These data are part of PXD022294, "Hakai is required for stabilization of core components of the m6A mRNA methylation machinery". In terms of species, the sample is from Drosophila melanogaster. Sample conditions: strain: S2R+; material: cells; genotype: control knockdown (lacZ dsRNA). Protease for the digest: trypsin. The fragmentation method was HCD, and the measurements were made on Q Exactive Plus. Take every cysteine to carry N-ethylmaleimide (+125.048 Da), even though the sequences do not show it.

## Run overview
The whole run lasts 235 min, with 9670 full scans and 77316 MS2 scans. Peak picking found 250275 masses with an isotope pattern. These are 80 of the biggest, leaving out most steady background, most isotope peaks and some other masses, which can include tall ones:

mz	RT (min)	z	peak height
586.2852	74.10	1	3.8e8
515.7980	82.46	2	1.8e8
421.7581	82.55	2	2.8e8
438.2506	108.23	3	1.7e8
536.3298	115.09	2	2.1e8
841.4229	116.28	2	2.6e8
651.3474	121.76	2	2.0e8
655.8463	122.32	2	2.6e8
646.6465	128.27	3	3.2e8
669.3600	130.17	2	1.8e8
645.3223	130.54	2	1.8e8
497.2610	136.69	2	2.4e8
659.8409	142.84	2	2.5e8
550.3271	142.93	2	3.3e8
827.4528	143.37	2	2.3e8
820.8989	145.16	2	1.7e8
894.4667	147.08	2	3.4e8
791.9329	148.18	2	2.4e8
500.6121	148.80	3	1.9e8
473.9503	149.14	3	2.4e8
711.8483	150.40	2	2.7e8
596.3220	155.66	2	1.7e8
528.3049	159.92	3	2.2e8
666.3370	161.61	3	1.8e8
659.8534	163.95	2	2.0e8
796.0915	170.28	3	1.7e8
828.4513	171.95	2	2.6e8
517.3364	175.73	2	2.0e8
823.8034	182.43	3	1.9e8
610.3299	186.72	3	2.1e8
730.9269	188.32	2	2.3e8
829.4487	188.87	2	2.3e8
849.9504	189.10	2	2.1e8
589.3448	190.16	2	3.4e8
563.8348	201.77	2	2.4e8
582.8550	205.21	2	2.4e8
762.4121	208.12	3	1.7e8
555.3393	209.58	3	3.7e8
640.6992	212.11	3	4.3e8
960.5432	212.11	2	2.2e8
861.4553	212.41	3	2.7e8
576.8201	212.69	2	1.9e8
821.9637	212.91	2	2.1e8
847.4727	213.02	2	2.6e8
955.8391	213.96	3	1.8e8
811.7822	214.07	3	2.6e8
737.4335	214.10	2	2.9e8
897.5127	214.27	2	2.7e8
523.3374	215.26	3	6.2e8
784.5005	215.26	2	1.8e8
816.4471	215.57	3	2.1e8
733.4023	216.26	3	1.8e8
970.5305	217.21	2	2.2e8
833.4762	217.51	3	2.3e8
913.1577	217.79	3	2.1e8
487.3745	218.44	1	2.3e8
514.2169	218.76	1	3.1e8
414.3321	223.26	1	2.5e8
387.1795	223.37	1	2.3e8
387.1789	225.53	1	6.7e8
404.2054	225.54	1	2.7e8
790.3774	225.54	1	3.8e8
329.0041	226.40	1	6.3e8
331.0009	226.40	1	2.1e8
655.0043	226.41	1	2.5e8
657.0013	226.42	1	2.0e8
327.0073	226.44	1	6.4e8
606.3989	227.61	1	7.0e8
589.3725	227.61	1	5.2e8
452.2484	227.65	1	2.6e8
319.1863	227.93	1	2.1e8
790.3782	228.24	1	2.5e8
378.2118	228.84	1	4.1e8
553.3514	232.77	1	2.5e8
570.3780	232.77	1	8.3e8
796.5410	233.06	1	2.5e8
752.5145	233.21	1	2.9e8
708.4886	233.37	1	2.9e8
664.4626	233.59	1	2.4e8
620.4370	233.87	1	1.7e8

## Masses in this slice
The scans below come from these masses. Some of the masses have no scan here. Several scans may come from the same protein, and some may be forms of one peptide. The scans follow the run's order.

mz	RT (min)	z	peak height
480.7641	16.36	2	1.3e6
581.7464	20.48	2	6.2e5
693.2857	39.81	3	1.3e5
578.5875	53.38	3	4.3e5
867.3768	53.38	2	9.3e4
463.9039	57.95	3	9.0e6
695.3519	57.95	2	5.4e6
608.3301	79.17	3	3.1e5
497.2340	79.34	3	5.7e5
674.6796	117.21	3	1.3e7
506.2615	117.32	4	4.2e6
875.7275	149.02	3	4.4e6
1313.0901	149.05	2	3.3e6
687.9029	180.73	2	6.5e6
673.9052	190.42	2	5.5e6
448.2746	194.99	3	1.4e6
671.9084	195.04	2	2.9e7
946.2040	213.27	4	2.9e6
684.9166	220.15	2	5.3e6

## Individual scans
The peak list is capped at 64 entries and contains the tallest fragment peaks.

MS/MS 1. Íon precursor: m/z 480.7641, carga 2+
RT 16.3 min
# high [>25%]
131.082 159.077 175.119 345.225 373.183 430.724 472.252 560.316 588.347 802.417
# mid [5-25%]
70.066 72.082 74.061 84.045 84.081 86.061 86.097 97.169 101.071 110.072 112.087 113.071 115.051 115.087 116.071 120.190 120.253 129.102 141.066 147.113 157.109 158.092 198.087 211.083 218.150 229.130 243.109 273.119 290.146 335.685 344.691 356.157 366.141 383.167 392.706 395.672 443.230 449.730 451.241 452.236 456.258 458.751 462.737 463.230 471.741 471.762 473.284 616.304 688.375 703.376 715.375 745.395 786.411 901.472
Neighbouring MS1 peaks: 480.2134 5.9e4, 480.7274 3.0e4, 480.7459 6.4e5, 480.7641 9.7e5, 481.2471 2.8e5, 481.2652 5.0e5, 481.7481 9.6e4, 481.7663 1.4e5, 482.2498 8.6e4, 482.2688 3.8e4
Likeliest peptide: RTDGSVVAR - confident, 99%
Fragment assignments:
472.252: precursor-NH3++
175.119: y1
345.225: y3
588.347: y6
373.183: b3
786.411: b8
715.375: b7
471.762: precursor-H2O++
72.082: imm V
229.130: y2-NH3
112.087: imm R-NH3
157.109: y1-H2O
158.092: y1-NH3
74.061: imm T
616.304: b6
703.376: y7
356.157: b3-NH3

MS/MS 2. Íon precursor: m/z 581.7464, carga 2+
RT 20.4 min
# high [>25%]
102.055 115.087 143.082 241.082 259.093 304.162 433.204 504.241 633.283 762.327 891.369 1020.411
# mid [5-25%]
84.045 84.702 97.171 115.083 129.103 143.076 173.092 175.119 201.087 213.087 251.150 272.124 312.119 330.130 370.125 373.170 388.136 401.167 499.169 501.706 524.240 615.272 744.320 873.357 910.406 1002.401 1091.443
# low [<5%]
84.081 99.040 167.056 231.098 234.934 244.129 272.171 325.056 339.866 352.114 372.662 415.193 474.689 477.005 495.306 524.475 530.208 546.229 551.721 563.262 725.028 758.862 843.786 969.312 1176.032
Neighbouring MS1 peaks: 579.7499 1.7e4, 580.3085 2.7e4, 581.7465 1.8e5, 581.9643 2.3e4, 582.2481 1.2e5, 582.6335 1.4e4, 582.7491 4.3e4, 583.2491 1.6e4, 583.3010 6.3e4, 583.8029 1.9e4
Likeliest peptide: AAEEEEAEER - confident, 99%
Fragment assignments:
143.082: b2
891.369: y7
115.087: a2
762.327: y6
633.283: y5
1020.411: y8
504.241: y4
102.055: imm E
241.082: int EE-H2O
259.093: int EE
433.204: y3
304.162: y2
272.124: b3
201.087: int AE
873.357: y7-H2O
84.045: imm E-H2O
175.119: y1
370.125: int EEE-H2O
1002.401: y8-H2O
401.167: b4
330.130: int AEE
173.092: int AE-CO
615.272: y5-H2O
744.320: y6-H2O
501.706: y8-H2O++
373.170: a4
312.119: int AEE-H2O
388.136: int EEE
1091.443: y9
231.098: int EE-CO
530.208: b5
415.193: y3-H2O
372.662: y6-H2O++
546.229: y9++
244.129: a3

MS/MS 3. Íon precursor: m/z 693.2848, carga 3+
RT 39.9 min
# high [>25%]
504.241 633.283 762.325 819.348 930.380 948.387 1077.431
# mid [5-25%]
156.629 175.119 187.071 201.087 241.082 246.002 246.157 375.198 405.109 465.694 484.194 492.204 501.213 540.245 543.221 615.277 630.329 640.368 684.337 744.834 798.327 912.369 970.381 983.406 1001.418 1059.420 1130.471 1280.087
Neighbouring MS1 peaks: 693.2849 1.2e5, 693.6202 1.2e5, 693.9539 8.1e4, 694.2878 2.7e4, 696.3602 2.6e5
Likeliest peptide: ENDKAEENAEEGEEEEAR - confident, 99%
Fragment assignments:
819.348: y7
948.387: y8
633.283: y5
930.380: b8
504.241: y4
1077.431: y9
762.325: y6
246.157: y2
465.694: b8++
798.327: b7-H2O
492.204: b9-H2O++
187.071: int EG
375.198: y3
912.369: b8-H2O
175.119: y1
501.213: b9++
1001.418: b9
983.406: b9-H2O
201.087: int AE
1059.420: y9-H2O
540.245: b5-H2O
615.277: y5-H2O

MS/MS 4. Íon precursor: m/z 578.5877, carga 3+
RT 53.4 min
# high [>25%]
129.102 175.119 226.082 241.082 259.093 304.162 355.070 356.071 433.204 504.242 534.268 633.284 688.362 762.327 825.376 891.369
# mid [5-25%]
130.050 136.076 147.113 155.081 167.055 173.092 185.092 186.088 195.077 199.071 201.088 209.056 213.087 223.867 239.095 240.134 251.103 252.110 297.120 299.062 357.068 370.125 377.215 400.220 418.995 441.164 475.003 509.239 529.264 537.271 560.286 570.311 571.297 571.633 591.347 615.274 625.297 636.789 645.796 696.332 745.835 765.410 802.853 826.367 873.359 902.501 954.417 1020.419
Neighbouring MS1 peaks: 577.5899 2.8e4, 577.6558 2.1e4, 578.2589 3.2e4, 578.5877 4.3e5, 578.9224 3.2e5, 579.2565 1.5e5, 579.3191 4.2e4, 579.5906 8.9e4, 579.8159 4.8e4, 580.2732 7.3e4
Compared with scan 2, the neutral mass is about 571.26 Da heavier. Recurring here: that scan's y1, y2, y3, y4, y5, y6, y7 and y8.
Likeliest peptide: ENAEKAAEEEEAEER - confident, 99%
Fragment assignments:
633.284: y5
504.242: y4
762.327: y6
304.162: y2
175.119: y1
433.204: y3
226.082: b2-H2O
891.369: y7
241.082: int EE-H2O
825.376: b8-H2O
259.093: int EE
625.297: b6-H2O
745.835: y13++
297.120: b3-H2O
201.088: int AE
645.796: y11++
954.417: b9-H2O
400.220: int AEKA
696.332: b7-H2O
615.274: y5-H2O
173.092: int AE-CO
873.359: y7-H2O
636.789: y11-H2O++
186.088: int NA
1020.419: y8
802.853: y14++

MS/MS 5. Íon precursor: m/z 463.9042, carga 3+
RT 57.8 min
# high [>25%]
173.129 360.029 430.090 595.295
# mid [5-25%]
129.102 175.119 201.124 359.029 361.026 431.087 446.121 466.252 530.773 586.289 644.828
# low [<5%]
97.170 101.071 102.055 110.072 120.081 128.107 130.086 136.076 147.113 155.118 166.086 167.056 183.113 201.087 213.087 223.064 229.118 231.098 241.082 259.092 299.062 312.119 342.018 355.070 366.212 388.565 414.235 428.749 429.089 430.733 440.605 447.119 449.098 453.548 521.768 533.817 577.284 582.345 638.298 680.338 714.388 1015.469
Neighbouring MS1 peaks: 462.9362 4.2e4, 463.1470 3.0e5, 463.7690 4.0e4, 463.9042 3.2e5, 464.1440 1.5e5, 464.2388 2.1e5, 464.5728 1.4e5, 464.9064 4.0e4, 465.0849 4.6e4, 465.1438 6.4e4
Likeliest peptide: TVEEAETARLDR - confident, 99%
Fragment assignments:
595.295: y10++
173.129: a2
530.773: y9++
201.124: b2
586.289: y10-H2O++
175.119: y1
466.252: y8++
644.828: y11++
366.212: y6++
102.055: imm E
521.768: y9-H2O++
259.092: int EE
201.087: int EA
241.082: int EE-H2O
183.113: b2-H2O
714.388: y6-NH3
430.733: y7++
231.098: int ET
213.087: int ET-H2O
229.118: int VE

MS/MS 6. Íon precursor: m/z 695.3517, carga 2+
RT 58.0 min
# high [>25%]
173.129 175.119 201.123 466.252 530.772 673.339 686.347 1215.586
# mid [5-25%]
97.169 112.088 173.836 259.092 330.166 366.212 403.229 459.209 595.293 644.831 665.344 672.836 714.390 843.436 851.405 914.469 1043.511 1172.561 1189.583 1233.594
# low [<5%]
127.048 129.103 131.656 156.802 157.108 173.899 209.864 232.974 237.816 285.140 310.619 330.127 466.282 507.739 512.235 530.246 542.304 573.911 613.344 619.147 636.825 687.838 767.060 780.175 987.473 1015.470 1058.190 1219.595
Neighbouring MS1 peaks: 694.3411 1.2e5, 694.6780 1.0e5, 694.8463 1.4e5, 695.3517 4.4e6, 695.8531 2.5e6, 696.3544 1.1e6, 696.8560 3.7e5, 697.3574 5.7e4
Same neutral mass as scan 5, in a different charge state and at about the same time. Shared peaks include that scan's b2, y1, y6++, y8++, y9++, y10++ and y11++.
Likeliest peptide: TVEEAETARLDR - confident, 99%
Fragment assignments:
175.119: y1
1215.586: b11
173.129: a2
466.252: y8++
530.772: y9++
686.347: precursor-H2O++
201.123: b2
1172.561: y10-NH3
595.293: y10++
644.831: y11++
914.469: y8-NH3
714.390: y6-NH3
366.212: y6++
843.436: y7-NH3
112.088: imm R-NH3
403.229: y3
330.166: b3
1043.511: y9-NH3
459.209: b4
1189.583: y10
259.092: int EE
613.344: y5-NH3
512.235: b5-H2O
542.304: y4-NH3
987.473: b9
530.246: b5
157.108: y1-H2O
330.127: int EEA

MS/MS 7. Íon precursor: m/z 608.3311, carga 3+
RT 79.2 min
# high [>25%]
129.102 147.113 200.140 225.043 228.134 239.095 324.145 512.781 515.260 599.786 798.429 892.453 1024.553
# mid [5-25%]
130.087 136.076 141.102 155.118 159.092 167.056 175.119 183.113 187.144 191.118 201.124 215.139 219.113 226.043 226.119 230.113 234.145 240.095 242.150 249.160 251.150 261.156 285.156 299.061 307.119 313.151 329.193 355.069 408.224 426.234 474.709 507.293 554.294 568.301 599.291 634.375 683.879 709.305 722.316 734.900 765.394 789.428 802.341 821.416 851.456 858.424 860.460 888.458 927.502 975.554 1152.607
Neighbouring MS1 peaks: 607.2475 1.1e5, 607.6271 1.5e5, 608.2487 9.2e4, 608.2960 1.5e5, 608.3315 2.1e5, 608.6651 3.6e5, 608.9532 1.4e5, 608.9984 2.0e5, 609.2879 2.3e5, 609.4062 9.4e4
Likeliest peptide: NIGATTLQPPQNSPTKR - probable, 90%
Fragment assignments:
200.140: a2
1024.553: y9
512.781: y9++
798.429: y15++
228.134: b2
175.119: y1
927.502: y8
683.879: y12++
1152.607: y10
568.301: y10-NH3++
285.156: b3
789.428: y15-H2O++
242.150: int IGA
230.113: int GAT

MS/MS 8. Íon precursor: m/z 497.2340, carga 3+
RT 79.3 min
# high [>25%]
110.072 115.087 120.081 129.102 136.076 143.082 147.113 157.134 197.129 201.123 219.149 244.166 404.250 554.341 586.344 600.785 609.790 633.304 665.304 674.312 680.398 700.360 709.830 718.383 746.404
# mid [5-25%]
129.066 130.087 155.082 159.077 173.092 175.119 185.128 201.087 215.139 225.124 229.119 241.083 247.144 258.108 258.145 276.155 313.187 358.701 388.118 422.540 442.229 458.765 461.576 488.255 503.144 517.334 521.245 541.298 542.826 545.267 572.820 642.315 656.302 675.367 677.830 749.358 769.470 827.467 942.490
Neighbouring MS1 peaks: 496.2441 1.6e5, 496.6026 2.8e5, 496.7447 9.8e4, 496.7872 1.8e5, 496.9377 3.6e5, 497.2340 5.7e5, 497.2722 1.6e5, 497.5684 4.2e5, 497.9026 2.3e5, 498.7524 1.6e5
Likeliest peptide: AAEEEEAEERQAK - possible, 60%
Fragment assignments:
115.087: a2
129.102: y1-H2O
143.082: b2
665.304: y11-H2O++
201.123: y2-NH3
674.312: y11++
147.113: y1
600.785: y10-H2O++
709.830: y12++
609.790: y10++
545.267: y9++
130.087: y1-NH3

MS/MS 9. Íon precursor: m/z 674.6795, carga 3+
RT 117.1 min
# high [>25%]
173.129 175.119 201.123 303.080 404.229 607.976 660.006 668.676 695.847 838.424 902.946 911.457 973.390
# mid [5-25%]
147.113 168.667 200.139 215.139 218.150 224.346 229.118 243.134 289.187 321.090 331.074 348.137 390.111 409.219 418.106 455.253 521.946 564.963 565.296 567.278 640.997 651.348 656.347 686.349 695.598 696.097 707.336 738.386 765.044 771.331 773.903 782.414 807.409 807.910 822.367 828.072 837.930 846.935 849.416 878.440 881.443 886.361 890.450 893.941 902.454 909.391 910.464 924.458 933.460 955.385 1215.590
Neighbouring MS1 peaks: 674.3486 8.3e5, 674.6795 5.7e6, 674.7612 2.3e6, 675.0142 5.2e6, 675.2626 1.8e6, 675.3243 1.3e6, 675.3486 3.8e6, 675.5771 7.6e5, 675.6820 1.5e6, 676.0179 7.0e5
Against scan 5, this peptide measures about 632.33 Da heavier. Recurring here: that scan's b2 and y1. Shifted by that mass, divided by the ion's charge: scan 5's y8++ to 782.414 (y13++ here), y9++ to 846.935 (y14++ here), y10++ to 911.457 (y15++ here).
Likeliest peptide: TVEEAETARLDRIESFR - probable, 90%
Fragment assignments:
173.129: a2
902.946: y15-NH3++
911.457: y15++
404.229: y6++
201.123: b2
668.676: precursor-H2O+++
175.119: y1
607.976: y15+++
838.424: y14-NH3++
565.296: y14+++ isotope
1215.590: b11
564.963: y14+++
773.903: y13-NH3++
902.454: y15-H2O++
640.997: y16+++
782.414: y13++
651.348: y5
807.910: b14++ isotope
837.930: y14-H2O++
846.935: y14++
243.134: int IE
807.409: b14++
738.386: y12-NH3++
229.118: int VE
924.458: b16++
215.139: int IE-CO
409.219: y3
686.349: b12++
Likely co-fragmented peptide: CFSDGM[+15.9949]YDAAK/2 at m/z 674.76, with y1 147.113, y2 218.150, y3 289.187, y5 567.278, y7 771.331, y8 886.361, y9 973.390

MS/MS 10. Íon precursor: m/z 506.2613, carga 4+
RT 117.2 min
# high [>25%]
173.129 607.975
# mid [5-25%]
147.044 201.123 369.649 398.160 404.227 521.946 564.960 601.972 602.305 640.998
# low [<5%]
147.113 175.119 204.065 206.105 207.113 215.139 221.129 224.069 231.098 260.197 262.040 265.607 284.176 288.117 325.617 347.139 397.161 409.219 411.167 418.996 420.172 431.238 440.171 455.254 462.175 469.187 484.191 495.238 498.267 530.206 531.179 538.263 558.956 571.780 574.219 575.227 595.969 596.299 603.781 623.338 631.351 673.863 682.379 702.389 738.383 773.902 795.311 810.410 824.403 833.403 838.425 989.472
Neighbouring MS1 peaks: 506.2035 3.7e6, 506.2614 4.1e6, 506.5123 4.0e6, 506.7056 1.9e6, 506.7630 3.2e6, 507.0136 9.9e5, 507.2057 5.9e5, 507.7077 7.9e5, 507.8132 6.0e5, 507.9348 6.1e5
The same neutral mass as scan 9, in a different charge state and at about the same time. Shared peaks include scan 9's b2, y1, y3, y6++, y14+++, y15+++ and y16+++.
Likeliest peptide: TVEEAETARLDRIESFR - confident, 99%
Fragment assignments:
607.975: y15+++
173.129: a2
564.960: y14+++
521.946: y13+++
640.998: y16+++
201.123: b2
404.227: y6++
175.119: y1
673.863: y11-NH3++
773.902: y13-NH3++
455.254: y11+++
623.338: y10-NH3++
738.383: y12-NH3++
538.263: y4
409.219: y3
231.098: int ET
498.267: y12+++
682.379: y11++
838.425: y14-NH3++

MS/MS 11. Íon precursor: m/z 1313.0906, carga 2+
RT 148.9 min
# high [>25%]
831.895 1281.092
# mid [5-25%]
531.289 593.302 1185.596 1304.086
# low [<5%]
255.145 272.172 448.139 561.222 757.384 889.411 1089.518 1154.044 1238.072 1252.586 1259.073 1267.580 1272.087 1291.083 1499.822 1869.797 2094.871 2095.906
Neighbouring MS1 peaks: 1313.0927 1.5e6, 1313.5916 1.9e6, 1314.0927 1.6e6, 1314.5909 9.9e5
Likeliest peptide: [+42.0106]-M[+15.9949]EEISSLDSFGADSNARPESATPR - probable, 90%
Fragment assignments:
1281.092: precursor-CH4SO++
831.895: y16++
1304.086: precursor-H2O++
531.289: y5
1185.596: y11
757.384: y7
1089.518: y21++
1154.044: y22++
561.222: b4
2094.871: b19
272.172: y2
889.411: y17++
448.139: b3
255.145: y2-NH3

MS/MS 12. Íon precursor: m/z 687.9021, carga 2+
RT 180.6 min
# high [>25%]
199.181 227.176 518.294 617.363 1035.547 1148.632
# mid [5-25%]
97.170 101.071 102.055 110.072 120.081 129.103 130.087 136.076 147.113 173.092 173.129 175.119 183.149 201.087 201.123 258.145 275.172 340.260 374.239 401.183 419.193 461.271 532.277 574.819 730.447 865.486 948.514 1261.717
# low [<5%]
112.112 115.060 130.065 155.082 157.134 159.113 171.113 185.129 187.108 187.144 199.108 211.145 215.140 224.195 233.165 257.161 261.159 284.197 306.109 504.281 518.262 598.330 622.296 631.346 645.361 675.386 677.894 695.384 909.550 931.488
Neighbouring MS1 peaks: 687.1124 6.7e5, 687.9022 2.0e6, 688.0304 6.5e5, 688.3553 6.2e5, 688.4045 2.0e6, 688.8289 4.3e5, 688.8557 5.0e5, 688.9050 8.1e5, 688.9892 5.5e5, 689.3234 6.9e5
Likeliest peptide: IIISW[+31.9898]IVGSVQK - probable, 90%
Fragment assignments:
199.181: a2
227.176: b2
1035.547: y9
1148.632: y10
518.294: y5
617.363: y6
129.103: y1-H2O
419.193: int ISW[+31.9898]
730.447: y7
948.514: y8
147.113: y1
201.123: int IS
130.087: y1-NH3
275.172: y2
173.129: int IS-CO
101.071: imm Q
461.271: y4
574.819: y10++
1261.717: y11
532.277: int IISW[+31.9898]
340.260: b3
258.145: y2-NH3
401.183: int ISW[+31.9898]-H2O
374.239: y3
306.109: int SW[+31.9898]
257.161: y2-H2O
159.113: int SV-CO
931.488: y8-NH3
645.361: b5
187.108: int SV
518.262: int SW[+31.9898]IV

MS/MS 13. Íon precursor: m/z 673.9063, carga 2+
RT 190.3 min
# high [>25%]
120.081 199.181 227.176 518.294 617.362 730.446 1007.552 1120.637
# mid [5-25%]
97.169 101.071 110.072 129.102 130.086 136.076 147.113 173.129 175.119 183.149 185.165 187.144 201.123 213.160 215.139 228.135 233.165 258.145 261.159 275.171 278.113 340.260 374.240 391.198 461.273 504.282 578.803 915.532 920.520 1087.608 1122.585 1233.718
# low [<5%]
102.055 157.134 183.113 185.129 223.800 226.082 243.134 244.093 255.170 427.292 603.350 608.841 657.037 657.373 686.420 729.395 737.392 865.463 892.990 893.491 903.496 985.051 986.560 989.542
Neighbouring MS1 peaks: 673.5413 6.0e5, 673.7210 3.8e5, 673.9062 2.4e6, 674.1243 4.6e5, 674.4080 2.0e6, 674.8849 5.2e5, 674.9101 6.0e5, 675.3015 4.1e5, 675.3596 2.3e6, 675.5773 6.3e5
Relative to scan 12, this peptide measures about 27.99 Da lighter. Recurring here: scan 12's b2, b3, y1, y2, y3, y4 and y5. Moved by the same mass: that scan's b5 to 617.362, y8 to 920.520, y9 to 1007.552, y10 to 1120.637, y11 to 1233.718.
Likeliest peptide: IIISW[+3.9949]IVGSVQK - probable, 90%
Fragment assignments:
199.181: a2
227.176: b2
1120.637: y10
1007.552: y9
617.362: b5
518.294: y5
730.446: b6
920.520: y8
129.102: y1-H2O
201.123: int IS
391.198: int ISW[+3.9949]
340.260: b3
147.113: y1
228.135: int VQ
173.129: int IS-CO
461.273: y4
185.165: int IV-CO
275.171: y2
504.282: y9++
130.086: y1-NH3
374.240: y3
101.071: imm Q
278.113: int SW[+3.9949]
258.145: y2-NH3
213.160: int IV
1233.718: y11
903.496: y8-NH3
989.542: y9-H2O
427.292: b4
183.113: int IS-H2O

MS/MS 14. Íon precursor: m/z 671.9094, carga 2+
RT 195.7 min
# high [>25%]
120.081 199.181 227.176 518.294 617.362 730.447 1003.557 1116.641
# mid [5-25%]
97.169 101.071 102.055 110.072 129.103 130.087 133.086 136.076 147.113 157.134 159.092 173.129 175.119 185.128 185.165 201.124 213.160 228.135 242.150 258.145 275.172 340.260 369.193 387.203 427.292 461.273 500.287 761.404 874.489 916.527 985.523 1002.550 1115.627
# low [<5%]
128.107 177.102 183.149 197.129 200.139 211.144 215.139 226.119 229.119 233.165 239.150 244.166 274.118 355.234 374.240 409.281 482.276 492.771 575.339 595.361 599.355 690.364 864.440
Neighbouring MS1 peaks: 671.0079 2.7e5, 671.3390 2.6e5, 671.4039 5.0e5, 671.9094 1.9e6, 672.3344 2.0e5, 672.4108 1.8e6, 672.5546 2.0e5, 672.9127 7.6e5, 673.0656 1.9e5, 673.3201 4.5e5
Compared with scan 13, this peptide measures about 3.99 Da lighter. The peaks in common include scan 13's b2, b3, b4, y1, y2, y3, y4 and y5. Moved by the same mass: that scan's y8 to 916.527, y9 to 1003.557, y10 to 1116.641.
Likeliest peptide: IIISWIVGSVQK - confident, 99%
Fragment assignments:
227.176: b2
199.181: a2
1116.641: y10
1003.557: y9
617.362: y6
518.294: y5
730.447: y7
129.103: y1-H2O
916.527: y8
147.113: y1
159.092: imm W
201.124: int IS
213.160: int IV
340.260: b3
500.287: y5-H2O
387.203: int ISW
185.165: int IV-CO
369.193: int ISW-H2O
130.087: y1-NH3
101.071: imm Q
461.273: y4
228.135: int VQ
258.145: y2-NH3
173.129: int IS-CO
275.172: y2
427.292: b4
599.355: y6-H2O
374.240: y3
200.139: int VQ-CO
409.281: b4-H2O
274.118: int SW
595.361: b5-H2O

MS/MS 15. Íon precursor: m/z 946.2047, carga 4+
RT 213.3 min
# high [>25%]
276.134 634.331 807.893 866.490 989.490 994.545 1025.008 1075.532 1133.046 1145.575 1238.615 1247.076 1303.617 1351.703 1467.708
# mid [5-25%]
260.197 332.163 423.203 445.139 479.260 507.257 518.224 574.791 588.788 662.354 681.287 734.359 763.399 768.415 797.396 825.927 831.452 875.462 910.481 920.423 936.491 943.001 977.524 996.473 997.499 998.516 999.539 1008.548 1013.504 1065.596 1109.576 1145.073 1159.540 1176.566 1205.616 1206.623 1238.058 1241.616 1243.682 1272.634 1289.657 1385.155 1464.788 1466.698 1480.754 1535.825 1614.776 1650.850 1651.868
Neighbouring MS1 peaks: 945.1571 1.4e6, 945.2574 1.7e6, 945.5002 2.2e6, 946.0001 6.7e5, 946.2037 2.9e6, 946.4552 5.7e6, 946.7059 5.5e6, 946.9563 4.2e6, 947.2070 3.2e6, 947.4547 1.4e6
Likeliest peptide: QKPAAPSGFEYICDTACVDALLEDQPGKYFVR - confident, 99%
Fragment assignments:
1247.076: y20++
989.490: y16++
1075.532: y18++
1133.046: y19++
994.545: y8
866.490: y7
1238.615: y10
1025.008: y17++
1351.703: y11
1303.617: y21++
1013.504: b10
1176.566: b11
825.927: y14++
1109.576: y9
1159.540: b11-NH3
1650.850: y14
588.788: b11++
875.462: y15++
479.260: b5-NH3
507.257: b10++
996.473: b10-NH3
1272.634: b12-NH3
1385.155: y22++
768.415: y13++
1535.825: y13
518.224: int PSGFE
681.287: int PSGFEY
1464.788: y12
1289.657: b12
977.524: y8-NH3
1238.058: y20-H2O++
445.139: int CDT

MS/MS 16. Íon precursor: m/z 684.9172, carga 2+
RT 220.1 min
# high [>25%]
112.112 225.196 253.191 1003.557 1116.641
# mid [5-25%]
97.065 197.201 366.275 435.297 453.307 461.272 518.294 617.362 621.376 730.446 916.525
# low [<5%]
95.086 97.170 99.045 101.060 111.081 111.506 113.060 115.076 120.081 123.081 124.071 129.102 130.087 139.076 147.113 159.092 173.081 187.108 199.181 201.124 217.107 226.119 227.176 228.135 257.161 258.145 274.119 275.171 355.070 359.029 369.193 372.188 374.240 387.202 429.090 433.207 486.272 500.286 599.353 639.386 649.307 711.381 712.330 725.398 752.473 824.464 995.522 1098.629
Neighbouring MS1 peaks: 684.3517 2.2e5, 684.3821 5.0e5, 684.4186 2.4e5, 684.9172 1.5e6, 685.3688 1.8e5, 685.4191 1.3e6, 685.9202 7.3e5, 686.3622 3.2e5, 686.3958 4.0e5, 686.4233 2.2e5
Relative to scan 14, this peptide measures about 26.02 Da heavier. Shared peaks include scan 14's y3, y4, y5, y6, y7, y8, y9 and y10. Moved by the same mass: that scan's b2 to 253.191, b3 to 366.275, b4 to 453.307.
Likeliest peptide: [+26.0157]-IIISWIVGSVQK - probable, 85%
Fragment assignments:
225.196: a2
253.191: b2
1116.641: y10
112.112: a1
1003.557: y9
730.446: y7
617.362: y6
518.294: y5
435.297: b4-H2O
916.525: y8
366.275: b3
453.307: b4
621.376: b5-H2O
461.272: y4
275.171: y2
258.145: y2-NH3
374.240: y3
201.124: int IS
159.092: imm W
147.113: y1
387.202: int ISW
1098.629: y10-H2O
129.102: y1-H2O
752.473: b6
639.386: b5
257.161: y2-H2O
486.272: int SWIV
369.193: int ISW-H2O
228.135: int VQ
500.286: y5-H2O
130.087: y1-NH3
187.108: int SV
199.181: int II-CO
227.176: int II
274.119: int SW
599.353: y6-H2O
372.188: int GSVQ

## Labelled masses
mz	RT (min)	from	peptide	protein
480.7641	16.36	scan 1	RTDGSVVAR	woc
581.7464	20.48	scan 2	AAEEEEAEER	woc
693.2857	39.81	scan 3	ENDKAEENAEEGEEEEAR	woc
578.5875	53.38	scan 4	ENAEKAAEEEEAEER	woc
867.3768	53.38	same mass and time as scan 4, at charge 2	ENAEKAAEEEEAEER	woc
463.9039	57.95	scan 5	TVEEAETARLDR	woc
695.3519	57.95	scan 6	TVEEAETARLDR	woc
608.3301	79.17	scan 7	NIGATTLQPPQNSPTKR	woc
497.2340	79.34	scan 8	AAEEEEAEERQAK (uncertain)	woc, if the peptide is right
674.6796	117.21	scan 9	TVEEAETARLDRIESFR	woc
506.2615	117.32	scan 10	TVEEAETARLDRIESFR	woc
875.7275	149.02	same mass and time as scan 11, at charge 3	[+42.0106]-M[+15.9949]EEISSLDSFGADSNARPESATPR	woc
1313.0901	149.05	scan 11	[+42.0106]-M[+15.9949]EEISSLDSFGADSNARPESATPR	woc
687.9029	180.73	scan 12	IIISW[+31.9898]IVGSVQK	woc
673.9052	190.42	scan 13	IIISW[+3.9949]IVGSVQK	woc
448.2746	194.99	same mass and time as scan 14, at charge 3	IIISWIVGSVQK	woc
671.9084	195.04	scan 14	IIISWIVGSVQK	woc
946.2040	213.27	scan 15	QKPAAPSGFEYICDTACVDALLEDQPGKYFVR	woc
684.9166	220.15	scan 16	[+26.0157]-IIISWIVGSVQK	woc

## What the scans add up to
- Scans 1, 2, 3, 4, 5, 6, 7, 9, 10, 11, 12, 13, 14, 15 and 16: 10 peptides of Without children, isoform B (woc, A8JRE3). These scans cover residues 1-24, 314-328, 423-434, 462-511 and 602-643 of its 1703 residues. Scan 8 may belong here too.